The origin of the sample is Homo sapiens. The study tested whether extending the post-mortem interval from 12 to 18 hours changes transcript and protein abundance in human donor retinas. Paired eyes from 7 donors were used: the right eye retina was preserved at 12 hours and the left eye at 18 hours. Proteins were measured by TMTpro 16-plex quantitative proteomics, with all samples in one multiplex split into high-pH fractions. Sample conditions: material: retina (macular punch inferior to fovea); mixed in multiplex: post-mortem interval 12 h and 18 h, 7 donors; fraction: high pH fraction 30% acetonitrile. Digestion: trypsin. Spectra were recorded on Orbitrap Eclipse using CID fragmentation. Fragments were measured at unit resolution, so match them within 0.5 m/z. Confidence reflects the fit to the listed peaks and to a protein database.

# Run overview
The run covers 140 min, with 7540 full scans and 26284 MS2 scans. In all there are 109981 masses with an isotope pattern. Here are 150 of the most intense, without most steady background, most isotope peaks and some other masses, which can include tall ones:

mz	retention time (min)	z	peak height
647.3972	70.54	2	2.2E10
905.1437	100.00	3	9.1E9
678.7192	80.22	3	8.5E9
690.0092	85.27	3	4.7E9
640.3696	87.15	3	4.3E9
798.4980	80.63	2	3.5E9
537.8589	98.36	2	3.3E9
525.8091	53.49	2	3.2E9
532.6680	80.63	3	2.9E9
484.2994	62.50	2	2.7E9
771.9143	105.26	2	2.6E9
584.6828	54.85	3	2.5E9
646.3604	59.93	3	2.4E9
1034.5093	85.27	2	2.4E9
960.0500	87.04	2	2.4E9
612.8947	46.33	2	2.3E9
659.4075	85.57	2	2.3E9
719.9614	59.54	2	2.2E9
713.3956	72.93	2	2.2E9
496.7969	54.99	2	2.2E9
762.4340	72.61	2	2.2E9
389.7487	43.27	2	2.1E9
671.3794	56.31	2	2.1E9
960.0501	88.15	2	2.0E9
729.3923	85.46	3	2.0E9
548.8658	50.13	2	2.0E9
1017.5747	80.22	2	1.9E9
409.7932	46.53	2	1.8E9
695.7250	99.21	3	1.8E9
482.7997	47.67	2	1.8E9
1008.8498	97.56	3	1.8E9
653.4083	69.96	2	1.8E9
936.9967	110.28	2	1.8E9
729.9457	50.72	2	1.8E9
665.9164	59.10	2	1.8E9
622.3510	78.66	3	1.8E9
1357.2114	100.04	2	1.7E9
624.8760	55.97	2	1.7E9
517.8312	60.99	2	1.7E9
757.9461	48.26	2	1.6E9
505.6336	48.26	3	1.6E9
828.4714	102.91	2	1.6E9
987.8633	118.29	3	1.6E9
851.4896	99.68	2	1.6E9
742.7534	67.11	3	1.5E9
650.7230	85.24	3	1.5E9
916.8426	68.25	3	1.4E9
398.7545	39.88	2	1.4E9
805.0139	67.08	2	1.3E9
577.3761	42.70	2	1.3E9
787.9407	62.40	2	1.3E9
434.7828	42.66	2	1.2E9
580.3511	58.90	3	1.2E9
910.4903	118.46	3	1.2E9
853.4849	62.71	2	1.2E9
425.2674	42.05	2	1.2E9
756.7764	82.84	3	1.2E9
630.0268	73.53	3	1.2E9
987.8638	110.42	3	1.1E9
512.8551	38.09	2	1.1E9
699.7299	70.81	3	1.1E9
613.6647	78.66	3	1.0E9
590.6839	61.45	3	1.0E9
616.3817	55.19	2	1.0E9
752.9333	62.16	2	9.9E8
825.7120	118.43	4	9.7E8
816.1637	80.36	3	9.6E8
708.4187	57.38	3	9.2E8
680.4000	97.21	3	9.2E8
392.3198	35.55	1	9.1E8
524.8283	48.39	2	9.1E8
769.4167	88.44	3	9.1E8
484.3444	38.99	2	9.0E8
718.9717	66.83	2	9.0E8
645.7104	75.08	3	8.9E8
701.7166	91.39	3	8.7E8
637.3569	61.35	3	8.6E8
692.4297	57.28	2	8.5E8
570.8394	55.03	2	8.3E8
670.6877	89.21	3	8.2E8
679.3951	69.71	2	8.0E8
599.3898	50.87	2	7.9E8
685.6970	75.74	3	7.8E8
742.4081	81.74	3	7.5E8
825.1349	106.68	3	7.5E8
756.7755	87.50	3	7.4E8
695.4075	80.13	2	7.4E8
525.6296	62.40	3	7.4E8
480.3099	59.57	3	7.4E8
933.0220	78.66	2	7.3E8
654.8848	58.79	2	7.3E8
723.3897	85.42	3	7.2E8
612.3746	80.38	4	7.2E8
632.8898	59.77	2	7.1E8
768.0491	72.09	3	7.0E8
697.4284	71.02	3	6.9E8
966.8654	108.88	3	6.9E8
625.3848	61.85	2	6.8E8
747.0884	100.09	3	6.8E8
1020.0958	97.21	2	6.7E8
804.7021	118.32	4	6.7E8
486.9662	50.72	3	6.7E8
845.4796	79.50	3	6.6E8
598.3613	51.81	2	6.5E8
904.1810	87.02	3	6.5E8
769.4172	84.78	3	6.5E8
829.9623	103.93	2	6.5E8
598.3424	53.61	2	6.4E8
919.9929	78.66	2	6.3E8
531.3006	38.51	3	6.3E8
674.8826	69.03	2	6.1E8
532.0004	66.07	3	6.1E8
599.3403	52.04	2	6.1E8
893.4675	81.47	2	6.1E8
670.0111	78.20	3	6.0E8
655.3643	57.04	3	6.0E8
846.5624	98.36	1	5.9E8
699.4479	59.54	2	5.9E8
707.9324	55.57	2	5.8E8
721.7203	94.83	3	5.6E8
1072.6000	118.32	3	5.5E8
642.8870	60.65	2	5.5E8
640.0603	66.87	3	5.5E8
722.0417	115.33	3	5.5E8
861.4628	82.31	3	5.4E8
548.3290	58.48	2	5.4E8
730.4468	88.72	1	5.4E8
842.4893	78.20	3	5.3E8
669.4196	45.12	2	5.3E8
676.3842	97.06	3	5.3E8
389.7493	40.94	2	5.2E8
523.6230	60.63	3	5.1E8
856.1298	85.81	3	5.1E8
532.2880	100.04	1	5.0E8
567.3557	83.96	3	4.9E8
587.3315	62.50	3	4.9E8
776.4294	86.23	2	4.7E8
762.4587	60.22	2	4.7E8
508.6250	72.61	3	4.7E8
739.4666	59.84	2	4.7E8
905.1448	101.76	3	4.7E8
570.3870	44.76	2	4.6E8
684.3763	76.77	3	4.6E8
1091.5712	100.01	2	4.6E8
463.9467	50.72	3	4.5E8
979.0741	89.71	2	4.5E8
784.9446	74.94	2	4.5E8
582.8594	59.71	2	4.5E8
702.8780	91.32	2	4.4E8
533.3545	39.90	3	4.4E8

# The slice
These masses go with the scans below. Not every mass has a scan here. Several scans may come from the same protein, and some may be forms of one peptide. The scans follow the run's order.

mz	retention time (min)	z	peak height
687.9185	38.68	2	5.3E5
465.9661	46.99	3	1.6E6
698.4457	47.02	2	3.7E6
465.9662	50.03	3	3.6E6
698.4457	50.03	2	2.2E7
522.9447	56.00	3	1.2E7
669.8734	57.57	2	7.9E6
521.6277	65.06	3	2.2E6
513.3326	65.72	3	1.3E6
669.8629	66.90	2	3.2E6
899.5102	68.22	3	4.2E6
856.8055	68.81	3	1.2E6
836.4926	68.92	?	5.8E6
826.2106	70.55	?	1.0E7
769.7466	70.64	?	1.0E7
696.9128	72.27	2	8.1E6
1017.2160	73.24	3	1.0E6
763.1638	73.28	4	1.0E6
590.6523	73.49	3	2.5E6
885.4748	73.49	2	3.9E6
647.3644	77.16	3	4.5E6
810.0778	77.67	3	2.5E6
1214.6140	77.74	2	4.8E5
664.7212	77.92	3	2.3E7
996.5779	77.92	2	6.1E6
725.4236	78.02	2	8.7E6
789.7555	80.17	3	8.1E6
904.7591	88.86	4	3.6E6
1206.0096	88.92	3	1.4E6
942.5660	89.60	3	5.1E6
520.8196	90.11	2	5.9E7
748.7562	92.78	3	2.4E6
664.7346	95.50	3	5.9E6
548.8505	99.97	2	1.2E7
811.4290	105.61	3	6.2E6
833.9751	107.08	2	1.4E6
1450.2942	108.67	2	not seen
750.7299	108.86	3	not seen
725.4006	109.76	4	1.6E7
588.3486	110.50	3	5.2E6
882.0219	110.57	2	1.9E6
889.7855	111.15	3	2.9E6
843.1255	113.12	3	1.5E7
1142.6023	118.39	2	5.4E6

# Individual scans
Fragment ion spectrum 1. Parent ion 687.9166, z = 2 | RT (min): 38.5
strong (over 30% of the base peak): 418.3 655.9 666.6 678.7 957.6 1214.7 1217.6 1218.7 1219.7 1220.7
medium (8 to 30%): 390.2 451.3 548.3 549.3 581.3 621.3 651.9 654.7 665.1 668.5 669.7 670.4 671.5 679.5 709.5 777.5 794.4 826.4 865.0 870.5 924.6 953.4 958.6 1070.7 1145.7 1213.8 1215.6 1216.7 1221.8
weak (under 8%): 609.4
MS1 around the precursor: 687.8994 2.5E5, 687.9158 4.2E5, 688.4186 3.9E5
Sequences that fit: {"(tmtpro)-IYQGSAK(tmtpro)": "98%"}
Protein: Protein-glutamine gamma-glutamyltransferase 2 (TGM2, P21980)
Annotated peaks: 451.3 = y_1, 609.4 = y_3, 666.6 = y_4, 794.4 = y_5, 957.6 = y_6, 418.3 = b_1, 581.3 = b_2, 709.5 = b_3, 924.6 = b_6, 777.5 = y_5-NH3, 390.2 = a_1, 678.7 = p-H2O(2+), 958.6 = y_6 M+1

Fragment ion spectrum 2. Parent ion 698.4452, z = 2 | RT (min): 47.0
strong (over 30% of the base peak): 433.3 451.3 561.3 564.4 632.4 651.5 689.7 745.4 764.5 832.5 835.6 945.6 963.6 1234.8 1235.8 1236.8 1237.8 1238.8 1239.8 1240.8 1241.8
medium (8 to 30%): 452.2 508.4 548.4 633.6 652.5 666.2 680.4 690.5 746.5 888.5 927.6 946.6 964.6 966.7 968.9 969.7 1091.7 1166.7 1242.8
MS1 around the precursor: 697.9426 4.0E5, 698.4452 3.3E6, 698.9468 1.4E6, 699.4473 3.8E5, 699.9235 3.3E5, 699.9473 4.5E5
Sequences that fit: {"(tmtpro)-QQALSLK(tmtpro)": "99%"}
Protein: Rootletin (CROCC, Q5TZA2) (or a close relative)
Annotated peaks: 451.3 = y_1, 564.4 = y_2, 651.5 = y_3, 764.5 = y_4, 835.6 = y_5, 963.6 = y_6, 433.3 = b_1, 561.3 = b_2, 632.4 = b_3, 745.4 = b_4, 832.5 = b_5, 945.6 = b_6, 927.6 = b_6-H2O, 689.7 = p-H2O(2+), 452.2 = y_1 M+1, 633.6 = b_3 M+1, 652.5 = y_3 M+1, 964.6 = y_6 M+1

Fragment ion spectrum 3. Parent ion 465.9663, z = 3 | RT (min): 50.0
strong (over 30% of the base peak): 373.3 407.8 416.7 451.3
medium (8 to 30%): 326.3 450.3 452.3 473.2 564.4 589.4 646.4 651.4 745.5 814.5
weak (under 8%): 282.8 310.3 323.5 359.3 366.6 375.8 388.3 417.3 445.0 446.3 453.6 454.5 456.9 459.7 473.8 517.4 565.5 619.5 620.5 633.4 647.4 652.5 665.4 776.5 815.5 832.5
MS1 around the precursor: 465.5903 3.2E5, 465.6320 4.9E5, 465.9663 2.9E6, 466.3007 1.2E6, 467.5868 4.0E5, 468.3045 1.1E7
Sequences that fit: {"(tmtpro)-NVAGVSLK(tmtpro)": "99%"}
Protein: L-lactate dehydrogenase A chain (LDHA, P00338)
Annotated peaks: 451.3 = y_1, 564.4 = y_2, 651.4 = y_3, 326.3 = y_3(2+), 375.8 = y_4(2+), 589.4 = b_3, 646.4 = b_4, 745.5 = b_5, 373.3 = b_5(2+), 832.5 = b_6, 416.7 = b_6(2+), 473.2 = b_7(2+), 633.4 = y_3-H2O, 814.5 = b_6-H2O, 407.8 = b_6-H2O(2+), 452.3 = y_1 M+1, 565.5 = y_2 M+1, 647.4 = b_4 M+1, 652.5 = y_3 M+1

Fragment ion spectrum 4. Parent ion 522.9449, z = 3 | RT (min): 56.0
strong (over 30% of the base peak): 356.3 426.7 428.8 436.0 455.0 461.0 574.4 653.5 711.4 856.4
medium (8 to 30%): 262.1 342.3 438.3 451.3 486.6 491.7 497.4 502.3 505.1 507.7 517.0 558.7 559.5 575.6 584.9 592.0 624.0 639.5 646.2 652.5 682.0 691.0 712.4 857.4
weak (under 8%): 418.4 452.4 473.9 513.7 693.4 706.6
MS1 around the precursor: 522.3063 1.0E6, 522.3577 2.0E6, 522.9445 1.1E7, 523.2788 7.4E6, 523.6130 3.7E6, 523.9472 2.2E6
Sequences that fit: {"(tmtpro)-LGVHPLSC(cam)HGW": "99%"}
Protein: L-lactate dehydrogenase A chain (LDHA, P00338)
Annotated peaks: 262.1 = y_2, 646.2 = y_5, 856.4 = y_7, 428.8 = y_7(2+), 497.4 = y_8(2+), 418.4 = b_1, 574.4 = b_3, 711.4 = b_4, 356.3 = b_4(2+), 505.1 = b_7(2+), 584.9 = b_8(2+), 653.5 = b_9(2+), 436.0 = b_9(3+), 682.0 = b_10(2+), 455.0 = b_10(3+), 693.4 = b_4-H2O, 517.0 = p-H2O(3+), 712.4 = b_4 M+1, 857.4 = y_7 M+1

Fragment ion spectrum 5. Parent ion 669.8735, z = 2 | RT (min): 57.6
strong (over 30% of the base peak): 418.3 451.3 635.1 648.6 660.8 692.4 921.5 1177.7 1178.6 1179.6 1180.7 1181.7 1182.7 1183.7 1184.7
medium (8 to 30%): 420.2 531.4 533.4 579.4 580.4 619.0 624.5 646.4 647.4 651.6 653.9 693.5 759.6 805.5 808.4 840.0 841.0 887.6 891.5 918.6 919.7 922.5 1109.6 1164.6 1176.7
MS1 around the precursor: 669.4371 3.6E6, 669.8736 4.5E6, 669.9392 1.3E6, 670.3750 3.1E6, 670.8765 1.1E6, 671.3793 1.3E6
Sequences that fit: {"(tmtpro)-LLC(cam)SLSGER": "90%"}
Protein: Protein C19orf12 (C19orf12, Q9NSK7)
Annotated peaks: 808.4 = y_7, 921.5 = y_8, 418.3 = b_1, 531.4 = b_2, 891.5 = b_5, 1164.6 = b_8, 660.8 = p-H2O(2+), 922.5 = y_8 M+1

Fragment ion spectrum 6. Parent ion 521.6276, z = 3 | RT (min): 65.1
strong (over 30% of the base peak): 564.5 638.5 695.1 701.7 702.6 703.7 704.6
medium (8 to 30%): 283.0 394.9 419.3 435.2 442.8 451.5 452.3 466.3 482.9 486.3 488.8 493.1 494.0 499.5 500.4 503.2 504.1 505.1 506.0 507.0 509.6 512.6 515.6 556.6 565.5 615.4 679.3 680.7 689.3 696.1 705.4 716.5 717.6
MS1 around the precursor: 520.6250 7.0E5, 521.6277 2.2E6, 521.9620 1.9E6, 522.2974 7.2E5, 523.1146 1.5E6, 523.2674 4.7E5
Sequences that fit: {"(tmtpro)-YFIRDEFLR": "98%"}
Protein: Guanine nucleotide-binding protein G(s) subunit alpha isoforms short (GNAS, P63092)
Annotated peaks: 435.2 = y_3, 679.3 = y_5, 615.4 = b_2, 442.8 = b_4(2+), 500.4 = b_5(2+), 638.5 = b_7(2+), 695.1 = b_8(2+), 564.5 = y_4 or b_6(2+)

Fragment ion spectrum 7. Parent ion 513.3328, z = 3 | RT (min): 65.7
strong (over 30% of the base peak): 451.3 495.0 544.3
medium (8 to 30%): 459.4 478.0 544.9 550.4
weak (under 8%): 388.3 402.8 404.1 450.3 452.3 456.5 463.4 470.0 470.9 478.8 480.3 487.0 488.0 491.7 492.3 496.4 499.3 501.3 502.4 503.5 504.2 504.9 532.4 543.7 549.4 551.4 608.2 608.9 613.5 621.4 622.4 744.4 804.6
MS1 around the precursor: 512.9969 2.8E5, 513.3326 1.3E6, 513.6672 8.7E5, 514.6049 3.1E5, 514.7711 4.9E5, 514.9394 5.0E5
Sequences that fit: {"(tmtpro)-VTELGLAVK(tmtpro)": "99%"}
Protein: Rootletin (CROCC, Q5TZA2)
Annotated peaks: 451.3 = y_1, 550.4 = y_2, 621.4 = y_3, 804.6 = b_5, 402.8 = b_5(2+), 459.4 = b_6(2+), 495.0 = b_7(2+), 544.3 = b_8(2+), 452.3 = y_1 M+1, 551.4 = y_2 M+1, 622.4 = y_3 M+1

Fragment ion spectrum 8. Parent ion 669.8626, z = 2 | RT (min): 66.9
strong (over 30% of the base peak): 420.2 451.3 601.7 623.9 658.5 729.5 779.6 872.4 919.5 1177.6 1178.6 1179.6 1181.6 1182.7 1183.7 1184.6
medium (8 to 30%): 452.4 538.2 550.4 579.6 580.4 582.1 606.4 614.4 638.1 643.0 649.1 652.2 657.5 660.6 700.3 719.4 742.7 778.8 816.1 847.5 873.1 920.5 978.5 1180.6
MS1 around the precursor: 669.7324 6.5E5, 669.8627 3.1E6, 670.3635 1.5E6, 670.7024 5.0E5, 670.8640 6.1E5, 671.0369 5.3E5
Sequences that fit: {"(tmtpro)-DSVLQMWR": "95%"}
Protein: Transmembrane protein 177 (TMEM177, Q53S58)
Annotated peaks: 919.5 = y_7, 420.2 = b_1, 606.4 = b_3, 719.4 = b_4, 847.5 = b_5, 978.5 = b_6, 920.5 = y_7 M+1

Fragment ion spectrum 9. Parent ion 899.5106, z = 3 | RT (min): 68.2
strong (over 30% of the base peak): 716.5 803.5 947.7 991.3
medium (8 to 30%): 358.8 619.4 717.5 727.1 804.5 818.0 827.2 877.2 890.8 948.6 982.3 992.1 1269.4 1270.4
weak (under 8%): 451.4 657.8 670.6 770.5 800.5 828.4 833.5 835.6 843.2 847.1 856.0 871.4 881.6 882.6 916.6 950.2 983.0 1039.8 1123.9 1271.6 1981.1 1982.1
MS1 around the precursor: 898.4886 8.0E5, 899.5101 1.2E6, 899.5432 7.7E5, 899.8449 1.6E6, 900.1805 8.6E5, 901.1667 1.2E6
Sequences that fit: {"(tmtpro)-RLDSESSPYLSLQISPPAK(tmtpro)": "99%"}
Protein: Steroid hormone receptor ERR2 (ESRRB, O95718)
Annotated peaks: 451.4 = y_1, 619.4 = y_3, 716.5 = y_4, 358.8 = y_4(2+), 803.5 = y_5, 916.6 = y_6, 727.1 = b_10(2+), 770.5 = b_11(2+), 827.2 = b_12(2+), 890.8 = b_13(2+), 947.7 = b_14(2+), 1981.1 = b_15, 991.3 = b_15(2+), 1039.8 = b_16(2+), 1123.9 = b_18(2+), 800.5 = y_12-H2O(2+), 818.0 = b_12-H2O(2+), 982.3 = b_15-H2O(2+), 717.5 = y_4 M+1, 804.5 = y_5 M+1, 1982.1 = b_15 M+1

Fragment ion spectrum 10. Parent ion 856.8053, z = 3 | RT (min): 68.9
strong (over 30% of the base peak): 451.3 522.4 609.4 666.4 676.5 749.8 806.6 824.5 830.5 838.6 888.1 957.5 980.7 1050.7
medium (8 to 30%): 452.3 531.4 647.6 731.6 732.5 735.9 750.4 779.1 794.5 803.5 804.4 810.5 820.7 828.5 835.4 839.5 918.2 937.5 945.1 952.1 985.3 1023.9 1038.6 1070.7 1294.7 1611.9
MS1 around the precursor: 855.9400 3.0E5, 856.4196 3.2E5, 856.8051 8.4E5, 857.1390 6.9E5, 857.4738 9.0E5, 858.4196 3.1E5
Relative to scan 1, this peptide measures about 1193.58 Da heavier. The peaks in common include that scan's y_1, y_3, y_4, y_5 and y_6. Shifted by that mass: scan 1's b_1 to 1611.9 (b_11 here).
Sequences that fit: {"(tmtpro)-QEYVLTQQGFIYQGSAK(tmtpro)": "99%"}
Protein: Protein-glutamine gamma-glutamyltransferase 2 (TGM2, P21980)
Annotated peaks: 451.3 = y_1, 522.4 = y_2, 609.4 = y_3, 666.4 = y_4, 794.5 = y_5, 957.5 = y_6, 1070.7 = y_7, 824.5 = b_4, 937.5 = b_5, 1038.6 = b_6, 1294.7 = b_8, 676.5 = b_9(2+), 749.8 = b_10(2+), 1611.9 = b_11, 806.6 = b_11(2+), 888.1 = b_12(2+), 952.1 = b_13(2+), 980.7 = b_14(2+), 1023.9 = b_15(2+), 1050.7 = b_16-H2O(2+), 452.3 = y_1 M+1

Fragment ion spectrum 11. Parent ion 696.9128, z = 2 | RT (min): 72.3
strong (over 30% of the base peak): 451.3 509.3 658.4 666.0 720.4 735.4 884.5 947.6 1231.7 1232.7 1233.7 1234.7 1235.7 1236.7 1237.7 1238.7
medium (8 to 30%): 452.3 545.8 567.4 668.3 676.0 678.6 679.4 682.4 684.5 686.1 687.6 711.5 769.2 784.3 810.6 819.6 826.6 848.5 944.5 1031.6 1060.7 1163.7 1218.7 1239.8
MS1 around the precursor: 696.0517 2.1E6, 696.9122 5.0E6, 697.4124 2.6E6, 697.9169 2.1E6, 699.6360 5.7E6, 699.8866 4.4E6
Sequences that fit: {"(tmtpro)-GFPELVLGTR": "99%"}
Protein: 1-phosphatidylinositol 4,5-bisphosphate phosphodiesterase eta-2 (PLCH2, O75038)
Annotated peaks: 658.4 = y_6, 884.5 = y_8, 1031.6 = y_9, 509.3 = b_2, 735.4 = b_4, 848.5 = b_5, 947.6 = b_6, 1060.7 = b_7, 1218.7 = b_9

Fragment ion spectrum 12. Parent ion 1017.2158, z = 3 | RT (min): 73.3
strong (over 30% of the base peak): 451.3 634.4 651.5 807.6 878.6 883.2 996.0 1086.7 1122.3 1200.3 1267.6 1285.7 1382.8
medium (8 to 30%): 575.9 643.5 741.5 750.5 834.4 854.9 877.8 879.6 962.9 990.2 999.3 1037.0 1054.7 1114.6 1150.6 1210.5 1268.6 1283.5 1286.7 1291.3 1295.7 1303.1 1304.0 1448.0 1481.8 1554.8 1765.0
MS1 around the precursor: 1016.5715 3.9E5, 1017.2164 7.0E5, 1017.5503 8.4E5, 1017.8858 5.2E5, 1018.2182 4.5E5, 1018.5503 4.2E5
Against scan 3, this peptide measures about 1653.75 Da heavier. Shared peaks include scan 3's y_1 and y_3. Moved by the same mass, divided by the ion's charge: that scan's b_5(2+) to 1200.3 (b_21(2+) here).
Sequences that fit: {"(tmtpro)-VLGEHGDSSVPVWSGM(ox)NVAGVSLK(tmtpro)": "99%"}
Protein: L-lactate dehydrogenase A chain (LDHA, P00338)
Annotated peaks: 451.3 = y_1, 651.5 = y_3, 750.5 = y_4, 807.6 = y_5, 878.6 = y_6, 1295.7 = y_10, 1382.8 = y_11, 1765.0 = y_14, 883.2 = y_14(2+), 1267.6 = y_22(2+), 1285.7 = b_10, 643.5 = b_10(2+), 1481.8 = b_12, 741.5 = b_12(2+), 1037.0 = b_17(2+), 1086.7 = b_18(2+), 1122.3 = b_19(2+), 1150.6 = b_20(2+), 1200.3 = b_21(2+), 1291.3 = b_23-H2O(2+), 634.4 = y_3-NH3 or b_10-H2O(2+), 834.4 = y_13(2+) or b_13(2+), 879.6 = y_6 M+1, 1286.7 = b_10 M+1

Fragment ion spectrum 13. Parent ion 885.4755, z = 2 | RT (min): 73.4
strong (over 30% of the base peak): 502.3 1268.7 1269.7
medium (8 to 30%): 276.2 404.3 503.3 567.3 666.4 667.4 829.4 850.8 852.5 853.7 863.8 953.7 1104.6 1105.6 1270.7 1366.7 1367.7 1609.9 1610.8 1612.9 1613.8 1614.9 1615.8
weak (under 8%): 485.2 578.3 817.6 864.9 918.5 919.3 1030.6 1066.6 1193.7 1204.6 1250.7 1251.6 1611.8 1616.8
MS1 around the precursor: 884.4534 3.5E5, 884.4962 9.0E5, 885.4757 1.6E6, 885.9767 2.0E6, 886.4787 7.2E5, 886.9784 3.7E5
Sequences that fit: {"(tmtpro)-VYVWTLSDPETR": "99%"}
Protein: WD repeat-containing protein 1 (WDR1, O75083)
Annotated peaks: 276.2 = y_2, 502.3 = y_4, 817.6 = y_7, 918.5 = y_8, 1104.6 = y_9, 1366.7 = y_11, 404.3 = b_1, 567.3 = b_2, 666.4 = b_3, 852.5 = b_4, 953.7 = b_5, 1066.6 = b_6, 1268.7 = b_8, 485.2 = y_4-NH3, 1250.7 = b_8-H2O, 503.3 = y_4 M+1, 667.4 = b_3 M+1, 1105.6 = y_9 M+1, 1251.6 = b_8-H2O M+1, 1269.7 = b_8 M+1

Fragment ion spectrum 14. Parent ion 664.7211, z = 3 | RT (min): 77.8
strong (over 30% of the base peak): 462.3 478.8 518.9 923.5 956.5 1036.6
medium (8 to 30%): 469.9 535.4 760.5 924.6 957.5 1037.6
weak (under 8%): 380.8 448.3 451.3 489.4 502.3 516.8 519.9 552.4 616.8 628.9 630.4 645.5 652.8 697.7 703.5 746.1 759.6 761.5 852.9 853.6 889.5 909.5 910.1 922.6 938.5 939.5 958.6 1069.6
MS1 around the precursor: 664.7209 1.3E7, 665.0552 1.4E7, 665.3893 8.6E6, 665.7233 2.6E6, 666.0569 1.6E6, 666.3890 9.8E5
Sequences that fit: {"(tmtpro)-IATLGYLPTQQDVLR": "99%"}
Protein: Guanine nucleotide-binding protein subunit alpha-11 (GNA11, P29992)
Annotated peaks: 502.3 = y_4, 630.4 = y_5, 956.5 = y_8, 478.8 = y_8(2+), 1069.6 = y_9, 535.4 = y_9(2+), 616.8 = y_10(2+), 645.5 = y_11(2+), 489.4 = b_2, 703.5 = b_4, 760.5 = b_5, 923.5 = b_6, 462.3 = b_6(2+), 1036.6 = b_7, 518.9 = b_7(2+), 746.1 = b_11(2+), 909.5 = b_14(2+), 938.5 = y_8-H2O, 469.9 = y_8-H2O(2+), 761.5 = b_5 M+1, 924.6 = b_6 M+1, 957.5 = y_8 M+1, 1037.6 = b_7 M+1

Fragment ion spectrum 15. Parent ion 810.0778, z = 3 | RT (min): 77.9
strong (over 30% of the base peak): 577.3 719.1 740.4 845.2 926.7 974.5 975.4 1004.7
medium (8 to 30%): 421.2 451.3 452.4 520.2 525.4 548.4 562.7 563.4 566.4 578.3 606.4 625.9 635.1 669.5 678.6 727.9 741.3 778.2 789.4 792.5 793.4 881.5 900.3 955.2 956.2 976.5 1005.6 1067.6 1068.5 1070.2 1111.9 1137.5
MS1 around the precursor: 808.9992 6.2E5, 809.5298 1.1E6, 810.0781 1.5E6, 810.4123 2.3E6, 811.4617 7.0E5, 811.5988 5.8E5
Sequences that fit: {"(tmtpro)-ISGATFSVGSGSVYAYGVMDR": "90%"}
Protein: Proteasome subunit beta type-5 (PSMB5, P28074)
Annotated peaks: 421.2 = y_3, 520.2 = y_4, 577.3 = y_5, 740.4 = y_6, 974.5 = y_8, 881.5 = b_6, 1067.6 = b_8, 606.4 = b_10(2+), 635.1 = b_11(2+), 678.6 = b_12(2+), 727.9 = b_13(2+), 845.2 = b_15(2+), 926.7 = b_16(2+), 955.2 = b_17(2+), 1004.7 = b_18(2+), 1070.2 = b_19(2+), 625.9 = b_11-H2O(2+), 669.5 = b_12-H2O(2+), 719.1 = b_13-H2O(2+), 578.3 = y_5 M+1, 741.3 = y_6 M+1, 975.4 = y_8 M+1, 1068.5 = b_8 M+1

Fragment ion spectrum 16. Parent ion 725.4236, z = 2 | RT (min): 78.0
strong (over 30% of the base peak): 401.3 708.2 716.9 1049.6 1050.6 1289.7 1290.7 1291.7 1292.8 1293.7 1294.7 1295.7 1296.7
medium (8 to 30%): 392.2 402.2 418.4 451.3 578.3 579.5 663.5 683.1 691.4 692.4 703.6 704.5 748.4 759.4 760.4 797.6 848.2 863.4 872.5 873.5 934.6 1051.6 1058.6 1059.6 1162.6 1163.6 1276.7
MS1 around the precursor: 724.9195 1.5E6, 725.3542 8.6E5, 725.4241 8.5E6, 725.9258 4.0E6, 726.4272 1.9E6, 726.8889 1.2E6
Sequences that fit: {"(tmtpro)-SWIGSVDILR": "99%"}
Protein: Protein-glutamine gamma-glutamyltransferase 2 (TGM2, P21980)
Annotated peaks: 401.3 = y_3, 759.4 = y_7, 872.5 = y_8, 1058.6 = y_9, 392.2 = b_1, 578.3 = b_2, 691.4 = b_3, 748.4 = b_4, 934.6 = b_6, 1049.6 = b_7, 1162.6 = b_8, 663.5 = a_3, 716.9 = p-H2O(2+), 402.2 = y_3 M+1, 1050.6 = b_7 M+1

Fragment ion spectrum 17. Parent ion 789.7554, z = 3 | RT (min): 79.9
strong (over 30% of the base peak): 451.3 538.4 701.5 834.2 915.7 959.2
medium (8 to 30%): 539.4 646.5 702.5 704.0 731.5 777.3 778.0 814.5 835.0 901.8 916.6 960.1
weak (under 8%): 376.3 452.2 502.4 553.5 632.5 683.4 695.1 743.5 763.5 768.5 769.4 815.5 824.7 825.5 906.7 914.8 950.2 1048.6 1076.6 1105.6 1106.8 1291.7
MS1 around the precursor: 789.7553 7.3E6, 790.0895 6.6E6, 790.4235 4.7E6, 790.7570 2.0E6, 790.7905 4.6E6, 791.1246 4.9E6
Sequences that fit: {"(tmtpro)-AVGAQSTEGWDFLYSK(tmtpro)": "99%"}
Protein: Endoplasmic reticulum aminopeptidase 1 (ERAP1, Q9NZ08)
Annotated peaks: 451.3 = y_1, 538.4 = y_2, 701.5 = y_3, 814.5 = y_4, 1076.6 = y_6, 376.3 = b_1, 731.5 = b_5, 1048.6 = b_8, 1105.6 = b_9, 553.5 = b_9(2+), 1291.7 = b_10, 646.5 = b_10(2+), 704.0 = b_11(2+), 777.3 = b_12(2+), 834.2 = b_13(2+), 915.7 = b_14(2+), 959.2 = b_15(2+), 683.4 = y_3-H2O, 695.1 = b_11-H2O(2+), 768.5 = b_12-H2O(2+), 906.7 = b_14-H2O(2+), 950.2 = b_15-H2O(2+), 452.2 = y_1 M+1, 539.4 = y_2 M+1, 702.5 = y_3 M+1, 815.5 = y_4 M+1, 1106.8 = b_9 M+1

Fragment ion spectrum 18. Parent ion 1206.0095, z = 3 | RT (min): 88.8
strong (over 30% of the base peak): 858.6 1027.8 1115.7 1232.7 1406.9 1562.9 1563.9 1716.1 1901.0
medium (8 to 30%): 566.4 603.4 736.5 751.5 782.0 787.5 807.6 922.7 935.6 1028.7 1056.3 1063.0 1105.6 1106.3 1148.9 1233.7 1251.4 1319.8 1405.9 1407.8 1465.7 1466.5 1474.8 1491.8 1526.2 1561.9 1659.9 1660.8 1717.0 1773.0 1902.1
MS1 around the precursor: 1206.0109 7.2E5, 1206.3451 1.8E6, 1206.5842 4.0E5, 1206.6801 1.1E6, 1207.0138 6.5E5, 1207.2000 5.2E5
Sequences that fit: {"(tmtpro)-NAIAITNISSSDAPLQPLVSSPSLQAAVDK(tmtpro)": "99%"}
Protein: Stromal membrane-associated protein 1 (SMAP1, Q8IYB5)
Annotated peaks: 566.4 = y_2, 736.5 = y_4, 807.6 = y_5, 935.6 = y_6, 1232.7 = y_9, 1319.8 = y_10, 1406.9 = y_11, 1716.1 = y_14, 858.6 = y_14(2+), 922.7 = y_15(2+), 1027.8 = y_17(2+), 1063.0 = y_18(2+), 1251.4 = y_22(2+), 603.4 = b_3, 787.5 = b_5, 1115.7 = b_8, 1491.8 = b_12, 1562.9 = b_13, 782.0 = b_13(2+), 1659.9 = b_14, 1773.0 = b_15, 1901.0 = b_16, 1056.3 = b_18(2+), 1105.6 = b_19(2+), 1526.2 = b_28(2+), 1474.8 = b_12-NH3, 1233.7 = y_9 M+1, 1407.8 = y_11 M+1, 1660.8 = b_14 M+1, 1717.0 = y_14 M+1, 1902.1 = b_16 M+1

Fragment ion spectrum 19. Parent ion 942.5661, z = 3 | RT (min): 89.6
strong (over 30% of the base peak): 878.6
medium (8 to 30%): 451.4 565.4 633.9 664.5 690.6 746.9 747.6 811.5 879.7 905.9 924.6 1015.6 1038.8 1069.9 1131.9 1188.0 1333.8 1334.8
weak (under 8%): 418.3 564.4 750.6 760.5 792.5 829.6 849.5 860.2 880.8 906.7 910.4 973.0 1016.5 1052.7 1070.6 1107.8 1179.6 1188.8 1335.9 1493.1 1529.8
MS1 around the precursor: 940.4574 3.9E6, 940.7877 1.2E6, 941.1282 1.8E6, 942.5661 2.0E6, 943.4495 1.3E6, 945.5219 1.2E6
Sequences that fit: {"(tmtpro)-TK(tmtpro)TDVLILPEEVEWIK(tmtpro)": "99%"}
Protein: Endoplasmic reticulum aminopeptidase 1 (ERAP1, Q9NZ08)
Annotated peaks: 451.4 = y_1, 564.4 = y_2, 750.6 = y_3, 1107.8 = y_6, 1333.8 = y_8, 633.9 = b_6(2+), 690.6 = b_7(2+), 1493.1 = b_8, 746.9 = b_8(2+), 860.2 = b_10(2+), 924.6 = b_11(2+), 1038.8 = b_13(2+), 1131.9 = b_14(2+), 1188.0 = b_15(2+), 1334.8 = y_8 M+1

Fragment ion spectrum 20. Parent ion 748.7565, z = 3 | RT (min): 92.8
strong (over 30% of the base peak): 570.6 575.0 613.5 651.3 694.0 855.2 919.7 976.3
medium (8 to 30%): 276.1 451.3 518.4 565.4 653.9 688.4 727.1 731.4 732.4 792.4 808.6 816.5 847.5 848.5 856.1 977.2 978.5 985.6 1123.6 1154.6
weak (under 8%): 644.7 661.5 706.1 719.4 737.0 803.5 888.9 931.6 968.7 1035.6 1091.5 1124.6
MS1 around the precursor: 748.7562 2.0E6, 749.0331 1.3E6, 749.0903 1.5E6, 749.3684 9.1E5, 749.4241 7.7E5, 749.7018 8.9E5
Sequences that fit: {"(tmtpro)-SADTLWGIQK(tmtpro)ELQF": "99%"}
Protein: L-lactate dehydrogenase A chain (LDHA, P00338)
Annotated peaks: 968.7 = y_5, 727.1 = y_9(2+), 792.4 = b_5, 978.5 = b_6, 1035.6 = b_7, 518.4 = b_7(2+), 575.0 = b_8(2+), 855.2 = b_10(2+), 919.7 = b_11(2+), 976.3 = b_12(2+), 276.1 = y_2-H2O, 661.5 = b_4-H2O

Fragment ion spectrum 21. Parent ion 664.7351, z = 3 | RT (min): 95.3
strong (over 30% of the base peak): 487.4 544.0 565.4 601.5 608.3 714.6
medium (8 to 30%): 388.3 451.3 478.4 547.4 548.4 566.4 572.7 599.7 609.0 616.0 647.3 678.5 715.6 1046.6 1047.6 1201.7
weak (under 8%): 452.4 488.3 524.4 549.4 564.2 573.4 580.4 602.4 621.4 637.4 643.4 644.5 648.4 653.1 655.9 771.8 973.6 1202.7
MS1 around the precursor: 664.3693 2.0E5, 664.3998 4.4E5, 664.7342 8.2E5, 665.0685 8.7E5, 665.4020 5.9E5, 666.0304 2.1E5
Sequences that fit: {"(tmtpro)-ELPETVIDLLNK(tmtpro)": "99%"}
Protein: TBC domain-containing protein kinase-like protein (TBCK, Q8TEA7)
Annotated peaks: 451.3 = y_1, 565.4 = y_2, 678.5 = y_3, 547.4 = b_2, 644.5 = b_3, 973.6 = b_6, 487.4 = b_6(2+), 544.0 = b_7(2+), 1201.7 = b_8, 601.5 = b_8(2+), 714.6 = b_10(2+), 548.4 = y_2-NH3, 478.4 = b_6-H2O(2+), 452.4 = y_1 M+1, 549.4 = y_2-NH3 M+1, 566.4 = y_2 M+1

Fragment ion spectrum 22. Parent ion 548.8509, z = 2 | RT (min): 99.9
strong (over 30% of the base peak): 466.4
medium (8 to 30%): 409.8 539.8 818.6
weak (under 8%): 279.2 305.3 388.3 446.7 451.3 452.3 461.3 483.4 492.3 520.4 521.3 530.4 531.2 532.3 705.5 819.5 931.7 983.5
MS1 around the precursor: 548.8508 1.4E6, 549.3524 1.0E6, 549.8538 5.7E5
Sequences that fit: {"(tmtpro)-TISVILF": "75%"}
Protein: Guanine nucleotide-binding protein G(s) subunit alpha isoforms short (GNAS, P63092), if the peptide is right
Annotated peaks: 279.2 = y_2, 705.5 = b_4, 818.6 = b_5, 931.7 = b_6, 539.8 = p-H2O(2+), 819.5 = b_5 M+1

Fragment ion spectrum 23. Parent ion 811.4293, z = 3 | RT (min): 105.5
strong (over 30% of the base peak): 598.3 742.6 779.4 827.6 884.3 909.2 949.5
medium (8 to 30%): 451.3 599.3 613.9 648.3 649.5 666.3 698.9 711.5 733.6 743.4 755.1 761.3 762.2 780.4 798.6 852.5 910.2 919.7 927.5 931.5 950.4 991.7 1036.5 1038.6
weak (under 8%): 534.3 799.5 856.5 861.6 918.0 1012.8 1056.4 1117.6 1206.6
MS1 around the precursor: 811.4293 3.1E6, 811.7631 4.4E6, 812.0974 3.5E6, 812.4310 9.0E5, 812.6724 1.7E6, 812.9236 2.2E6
Sequences that fit: {"GYTSWAIGLSVADLAESIM(ox)K(tmtpro)": "99%"}
Protein: L-lactate dehydrogenase A chain (LDHA, P00338)
Annotated peaks: 451.3 = y_1, 598.3 = y_2, 711.5 = y_3, 927.5 = y_5, 613.9 = y_8(2+), 649.5 = y_9(2+), 698.9 = y_10(2+), 742.6 = y_11(2+), 827.6 = y_13(2+), 884.3 = y_14(2+), 919.7 = y_15(2+), 1012.8 = y_16(2+), 1056.4 = y_17(2+), 666.3 = b_6, 779.4 = b_7, 949.5 = b_9, 1036.5 = b_10, 1206.6 = b_12, 861.6 = b_17(2+), 918.0 = b_18(2+), 991.7 = b_19(2+), 733.6 = y_11-H2O(2+), 648.3 = b_6-H2O, 761.3 = b_7-H2O, 931.5 = b_9-H2O, 1117.6 = b_11-H2O, 852.5 = b_17-H2O(2+), 909.2 = b_18-H2O(2+), 599.3 = y_2 M+1, 780.4 = b_7 M+1, 950.4 = b_9 M+1

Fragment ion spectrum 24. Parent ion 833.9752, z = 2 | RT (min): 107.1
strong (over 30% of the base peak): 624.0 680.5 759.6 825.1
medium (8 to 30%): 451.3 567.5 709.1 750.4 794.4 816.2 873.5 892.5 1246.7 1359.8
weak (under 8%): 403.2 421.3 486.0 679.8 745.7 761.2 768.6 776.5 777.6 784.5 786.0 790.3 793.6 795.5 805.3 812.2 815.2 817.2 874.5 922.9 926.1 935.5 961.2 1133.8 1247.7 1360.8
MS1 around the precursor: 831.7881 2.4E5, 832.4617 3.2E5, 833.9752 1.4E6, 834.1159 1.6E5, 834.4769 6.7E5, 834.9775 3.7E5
Sequences that fit: {"(tmtpro)-VIEINPYLLGTM": "90%"}
Protein: Proteasome subunit beta type-5 (PSMB5, P28074) (or a close relative)
Annotated peaks: 421.3 = y_4, 794.4 = y_7, 759.6 = b_4, 873.5 = b_5, 1133.8 = b_7, 1359.8 = b_9, 403.2 = y_4-H2O, 776.5 = y_7-H2O, 1246.7 = b_8 or y_11-NH3, 825.1 = p-H2O(2+), 795.5 = y_7 M+1, 874.5 = b_5 M+1, 1360.8 = b_9 M+1

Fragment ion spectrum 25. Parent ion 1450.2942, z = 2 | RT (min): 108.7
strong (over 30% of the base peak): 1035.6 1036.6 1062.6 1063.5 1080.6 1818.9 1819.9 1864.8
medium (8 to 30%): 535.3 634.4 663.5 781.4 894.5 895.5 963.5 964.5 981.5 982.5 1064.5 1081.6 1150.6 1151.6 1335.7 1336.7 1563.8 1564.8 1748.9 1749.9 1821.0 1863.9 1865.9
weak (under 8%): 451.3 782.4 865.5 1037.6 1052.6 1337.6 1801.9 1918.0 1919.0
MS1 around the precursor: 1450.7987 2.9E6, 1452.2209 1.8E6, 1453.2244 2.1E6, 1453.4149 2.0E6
Sequences that fit: {"(tmtpro)-DDVFLSVPC(cam)ILGQN(deam)GISDLVK(tmtpro) isolated at M+1": "90%"}
Protein: L-lactate dehydrogenase A chain (LDHA, P00338)
Annotated peaks: 451.3 = y_1, 663.5 = y_3, 865.5 = y_5, 1035.6 = y_7, 1150.6 = y_8, 1335.7 = y_10, 1818.9 = y_14, 1918.0 = y_15, 535.3 = b_2, 634.4 = b_3, 781.4 = b_4, 894.5 = b_5, 981.5 = b_6, 1080.6 = b_7, 1337.6 = b_9, 1563.8 = b_11, 1748.9 = b_13, 1863.9 = b_14, 1801.9 = y_14-NH3, 963.5 = b_6-H2O, 1062.6 = b_7-H2O, 1052.6 = a_7, 782.4 = b_4 M+1, 895.5 = b_5 M+1, 964.5 = b_6-H2O M+1, 982.5 = b_6 M+1, 1036.6 = y_7 M+1, 1063.5 = b_7-H2O M+1, 1081.6 = b_7 M+1, 1151.6 = y_8 M+1, 1336.7 = y_10 M+1, 1564.8 = b_11 M+1, 1819.9 = y_14 M+1, 1864.8 = b_14 M+1, 1919.0 = y_15 M+1

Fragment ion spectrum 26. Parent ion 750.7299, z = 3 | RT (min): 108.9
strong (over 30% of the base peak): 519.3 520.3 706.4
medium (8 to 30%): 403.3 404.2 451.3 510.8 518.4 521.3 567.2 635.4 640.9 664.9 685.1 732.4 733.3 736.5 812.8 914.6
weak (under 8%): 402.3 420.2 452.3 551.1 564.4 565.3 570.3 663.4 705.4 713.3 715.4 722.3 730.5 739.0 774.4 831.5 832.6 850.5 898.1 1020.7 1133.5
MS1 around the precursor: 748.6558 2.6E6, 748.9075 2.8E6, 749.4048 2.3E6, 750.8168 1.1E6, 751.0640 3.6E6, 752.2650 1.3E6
Sequences that fit: {"(tmtpro)-ASSIIDELFQDR(cit)FFTR": "20%", "(tmtpro)-ASSIIDELFQ(deam)DRFFTR": "20%", "(tmtpro)-FLC(cam)FGSEGGTYYIK(tmtpro)": "15%"}
Protein: Clusterin (CLU, P10909), if the peptide is right
Annotated peaks (top candidate): 570.3 = y_4, 663.4 = b_4, 1020.7 = b_7, 510.8 = b_7(2+), 1133.5 = b_8, 567.2 = b_8(2+), 640.9 = b_9(2+), 914.6 = b_13(2+), 635.4 = a_4

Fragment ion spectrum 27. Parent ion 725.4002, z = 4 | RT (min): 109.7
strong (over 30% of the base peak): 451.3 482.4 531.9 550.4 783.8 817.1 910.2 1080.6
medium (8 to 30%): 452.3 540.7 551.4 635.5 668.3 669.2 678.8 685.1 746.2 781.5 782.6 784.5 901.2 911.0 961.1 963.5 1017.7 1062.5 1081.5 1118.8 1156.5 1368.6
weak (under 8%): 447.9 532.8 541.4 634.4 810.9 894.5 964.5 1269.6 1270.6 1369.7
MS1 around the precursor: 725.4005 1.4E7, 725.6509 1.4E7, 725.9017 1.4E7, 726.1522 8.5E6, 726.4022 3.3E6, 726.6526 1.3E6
Sequences that fit: {"(tmtpro)-DDVFLSVPC(cam)ILGQN(deam)GISDLVK(tmtpro)": "80%"}
Protein: L-lactate dehydrogenase A chain (LDHA, P00338), if the peptide is right
Annotated peaks: 451.3 = y_1, 550.4 = y_2, 668.3 = y_10(2+), 910.2 = y_14(2+), 634.4 = b_3, 894.5 = b_5, 447.9 = b_5(2+), 1080.6 = b_7, 782.6 = b_11(2+), 810.9 = b_12(2+), 961.1 = b_15(2+), 1017.7 = b_16(2+), 1118.8 = b_18(2+), 901.2 = y_14-H2O(2+), 963.5 = b_6-H2O, 1062.5 = b_7-H2O, 781.5 = b_4 or y_12(2+), 452.3 = y_1 M+1, 551.4 = y_2 M+1, 964.5 = b_6-H2O M+1, 1081.5 = b_7 M+1

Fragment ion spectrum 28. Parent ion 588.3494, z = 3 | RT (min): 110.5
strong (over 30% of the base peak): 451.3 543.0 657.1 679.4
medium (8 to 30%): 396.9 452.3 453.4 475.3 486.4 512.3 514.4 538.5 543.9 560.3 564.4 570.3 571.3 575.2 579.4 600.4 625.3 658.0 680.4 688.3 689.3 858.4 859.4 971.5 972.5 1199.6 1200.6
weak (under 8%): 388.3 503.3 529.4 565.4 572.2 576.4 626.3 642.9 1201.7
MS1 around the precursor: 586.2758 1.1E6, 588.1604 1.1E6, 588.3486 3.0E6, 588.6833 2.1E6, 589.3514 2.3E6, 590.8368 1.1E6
Sequences that fit: {"(tmtpro)-QMDNSK(tmtpro)K(tmtpro)": "85%"}
Protein: Formin-binding protein 1-like (FNBP1L, Q5T0N5)
Annotated peaks: 451.3 = y_1, 543.0 = y_4(2+), 1199.6 = y_5, 600.4 = y_5(2+), 564.4 = b_2, 679.4 = b_3, 657.1 = b_6(2+), 388.3 = b_4-H2O(2+), 452.3 = y_1 M+1, 565.4 = b_2 M+1, 680.4 = b_3 M+1, 1200.6 = y_5 M+1

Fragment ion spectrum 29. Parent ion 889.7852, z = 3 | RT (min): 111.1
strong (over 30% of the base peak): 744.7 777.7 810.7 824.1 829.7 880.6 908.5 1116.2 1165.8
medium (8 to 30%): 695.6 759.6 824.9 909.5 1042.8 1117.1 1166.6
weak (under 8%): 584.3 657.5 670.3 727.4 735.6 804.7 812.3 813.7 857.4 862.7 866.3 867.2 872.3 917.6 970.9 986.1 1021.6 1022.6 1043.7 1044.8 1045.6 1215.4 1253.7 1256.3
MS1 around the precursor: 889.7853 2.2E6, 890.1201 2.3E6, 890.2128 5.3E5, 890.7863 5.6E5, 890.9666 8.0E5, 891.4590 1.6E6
Sequences that fit: {"(tmtpro)-SDGFRPDYAGFEIPNLFVVGY": "99%"}
Protein: Phosphoribosyltransferase domain-containing protein 1 (PRTFDC1, Q9NRG1)
Annotated peaks: 584.3 = y_5, 908.5 = y_8, 1021.6 = y_9, 657.5 = b_9(2+), 759.6 = b_11(2+), 824.1 = b_12(2+), 880.6 = b_13(2+), 986.1 = b_15(2+), 1042.8 = b_16(2+), 1116.2 = b_17(2+), 1165.8 = b_18(2+), 1215.4 = b_19(2+), 909.5 = y_8 M+1, 1022.6 = y_9 M+1

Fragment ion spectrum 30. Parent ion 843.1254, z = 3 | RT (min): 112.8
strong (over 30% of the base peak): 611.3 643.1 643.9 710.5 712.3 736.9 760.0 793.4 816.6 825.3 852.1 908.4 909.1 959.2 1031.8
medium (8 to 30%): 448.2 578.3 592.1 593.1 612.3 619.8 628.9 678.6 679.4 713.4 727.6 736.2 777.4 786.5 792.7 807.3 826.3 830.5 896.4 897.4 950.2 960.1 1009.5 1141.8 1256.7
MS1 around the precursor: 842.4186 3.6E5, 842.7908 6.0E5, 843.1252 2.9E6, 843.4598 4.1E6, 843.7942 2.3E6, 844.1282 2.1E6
Sequences that fit: {"(tmtpro)-ISPDLPDTIYVLALTYDSAR": "90%"}
Protein: Prosaposin receptor GPR37 (GPR37, O15354)
Annotated peaks: 448.2 = y_4, 611.3 = y_5, 712.3 = y_6, 825.3 = y_7, 896.4 = y_8, 1009.5 = y_9, 830.5 = b_5, 1256.7 = b_9, 628.9 = b_9(2+), 710.5 = b_10(2+), 760.0 = b_11(2+), 816.6 = b_12(2+), 852.1 = b_13(2+), 908.4 = b_14(2+), 959.2 = b_15(2+), 1141.8 = b_18(2+), 950.2 = b_15-H2O(2+), 1031.8 = b_16-H2O(2+), 807.3 = y_7-H2O or b_12-H2O(2+), 612.3 = y_5 M+1, 713.4 = y_6 M+1, 826.3 = y_7 M+1, 897.4 = y_8 M+1

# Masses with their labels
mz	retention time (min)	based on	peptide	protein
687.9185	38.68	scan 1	(tmtpro)-IYQGSAK(tmtpro)	TGM2
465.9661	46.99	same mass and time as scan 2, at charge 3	(tmtpro)-QQALSLK(tmtpro)	CROCC (or a close relative)
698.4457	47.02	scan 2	(tmtpro)-QQALSLK(tmtpro)	CROCC (or a close relative)
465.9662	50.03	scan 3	(tmtpro)-NVAGVSLK(tmtpro)	LDHA
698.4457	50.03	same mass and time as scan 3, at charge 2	(tmtpro)-NVAGVSLK(tmtpro)	LDHA
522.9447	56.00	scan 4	(tmtpro)-LGVHPLSC(cam)HGW	LDHA
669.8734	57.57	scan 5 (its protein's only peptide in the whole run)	(tmtpro)-LLC(cam)SLSGER	C19orf12 (rests on one peptide)
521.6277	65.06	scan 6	(tmtpro)-YFIRDEFLR	GNAS
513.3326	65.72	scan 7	(tmtpro)-VTELGLAVK(tmtpro)	CROCC
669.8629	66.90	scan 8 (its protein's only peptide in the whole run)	(tmtpro)-DSVLQMWR	TMEM177 (rests on one peptide)
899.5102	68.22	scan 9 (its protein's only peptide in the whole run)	(tmtpro)-RLDSESSPYLSLQISPPAK(tmtpro)	ESRRB (rests on one peptide)
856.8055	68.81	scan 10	(tmtpro)-QEYVLTQQGFIYQGSAK(tmtpro)	TGM2
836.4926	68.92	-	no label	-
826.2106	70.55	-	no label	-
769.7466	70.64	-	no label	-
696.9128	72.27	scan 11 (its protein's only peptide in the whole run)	(tmtpro)-GFPELVLGTR	PLCH2 (rests on one peptide)
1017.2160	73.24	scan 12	(tmtpro)-VLGEHGDSSVPVWSGM(ox)NVAGVSLK(tmtpro)	LDHA
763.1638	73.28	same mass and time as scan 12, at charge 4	(tmtpro)-VLGEHGDSSVPVWSGM(ox)NVAGVSLK(tmtpro)	LDHA
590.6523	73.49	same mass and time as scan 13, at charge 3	(tmtpro)-VYVWTLSDPETR	WDR1
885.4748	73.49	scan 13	(tmtpro)-VYVWTLSDPETR	WDR1
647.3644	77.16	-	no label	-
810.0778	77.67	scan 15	(tmtpro)-ISGATFSVGSGSVYAYGVMDR	PSMB5
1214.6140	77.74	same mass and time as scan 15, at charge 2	(tmtpro)-ISGATFSVGSGSVYAYGVMDR	PSMB5
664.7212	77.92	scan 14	(tmtpro)-IATLGYLPTQQDVLR	GNA11
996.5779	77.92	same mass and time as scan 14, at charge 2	(tmtpro)-IATLGYLPTQQDVLR	GNA11
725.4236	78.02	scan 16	(tmtpro)-SWIGSVDILR	TGM2
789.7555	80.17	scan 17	(tmtpro)-AVGAQSTEGWDFLYSK(tmtpro)	ERAP1
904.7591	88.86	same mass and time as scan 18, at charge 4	(tmtpro)-NAIAITNISSSDAPLQPLVSSPSLQAAVDK(tmtpro)	SMAP1
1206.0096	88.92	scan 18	(tmtpro)-NAIAITNISSSDAPLQPLVSSPSLQAAVDK(tmtpro)	SMAP1
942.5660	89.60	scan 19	(tmtpro)-TK(tmtpro)TDVLILPEEVEWIK(tmtpro)	ERAP1
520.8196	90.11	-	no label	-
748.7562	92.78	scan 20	(tmtpro)-SADTLWGIQK(tmtpro)ELQF	LDHA
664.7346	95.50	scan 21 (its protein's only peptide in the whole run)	(tmtpro)-ELPETVIDLLNK(tmtpro)	TBCK (rests on one peptide)
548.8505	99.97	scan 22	(tmtpro)-TISVILF (uncertain)	GNAS, if the peptide is right
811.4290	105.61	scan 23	GYTSWAIGLSVADLAESIM(ox)K(tmtpro)	LDHA
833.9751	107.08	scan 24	(tmtpro)-VIEINPYLLGTM	PSMB5 (or a close relative)
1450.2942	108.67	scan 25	(tmtpro)-DDVFLSVPC(cam)ILGQN(deam)GISDLVK(tmtpro) isolated at M+1	LDHA
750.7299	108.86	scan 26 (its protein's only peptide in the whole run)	(tmtpro)-ASSIIDELFQDR(cit)FFTR (only a guess)	CLU, if the peptide is right (rests on one peptide)
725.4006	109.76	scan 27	(tmtpro)-DDVFLSVPC(cam)ILGQN(deam)GISDLVK(tmtpro) (uncertain)	LDHA, if the peptide is right
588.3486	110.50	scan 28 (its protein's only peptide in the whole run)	(tmtpro)-QMDNSK(tmtpro)K(tmtpro)	FNBP1L (rests on one peptide)
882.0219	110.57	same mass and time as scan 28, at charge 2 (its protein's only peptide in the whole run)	(tmtpro)-QMDNSK(tmtpro)K(tmtpro)	FNBP1L (rests on one peptide)
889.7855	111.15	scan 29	(tmtpro)-SDGFRPDYAGFEIPNLFVVGY	PRTFDC1
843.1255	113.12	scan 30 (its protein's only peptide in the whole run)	(tmtpro)-ISPDLPDTIYVLALTYDSAR	GPR37 (rests on one peptide)
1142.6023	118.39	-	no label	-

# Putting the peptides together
- Scans 1, 10 and 16: 3 peptides of Protein-glutamine gamma-glutamyltransferase 2 (TGM2, P21980). These scans cover residues 157-173 and 253-262 of its 687 residues.
- Scans 2 and 7: 2 peptides of Rootletin (CROCC, Q5TZA2). These scans cover residues 399-407 and 1061-1067 of its 2017 residues. 1 of the peptides could also come from a close relative.
- Scans 3, 4, 12, 20, 23 and 25: 6 peptides of L-lactate dehydrogenase A chain (LDHA, P00338). These scans cover residues 178-212, 246-265, 285-305 and 319-332 of its 332 residues. Scan 27 may belong here too.
- Scans 15 and 24: 2 peptides of Proteasome subunit beta type-5 (PSMB5, P28074). These scans cover residues 93-104 and 180-200 of its 263 residues. 1 of the peptides could also come from a close relative.
- Scans 17 and 19: 2 peptides of Endoplasmic reticulum aminopeptidase 1 (ERAP1, Q9NZ08). These scans cover residues 584-599 and 773-788 of its 941 residues.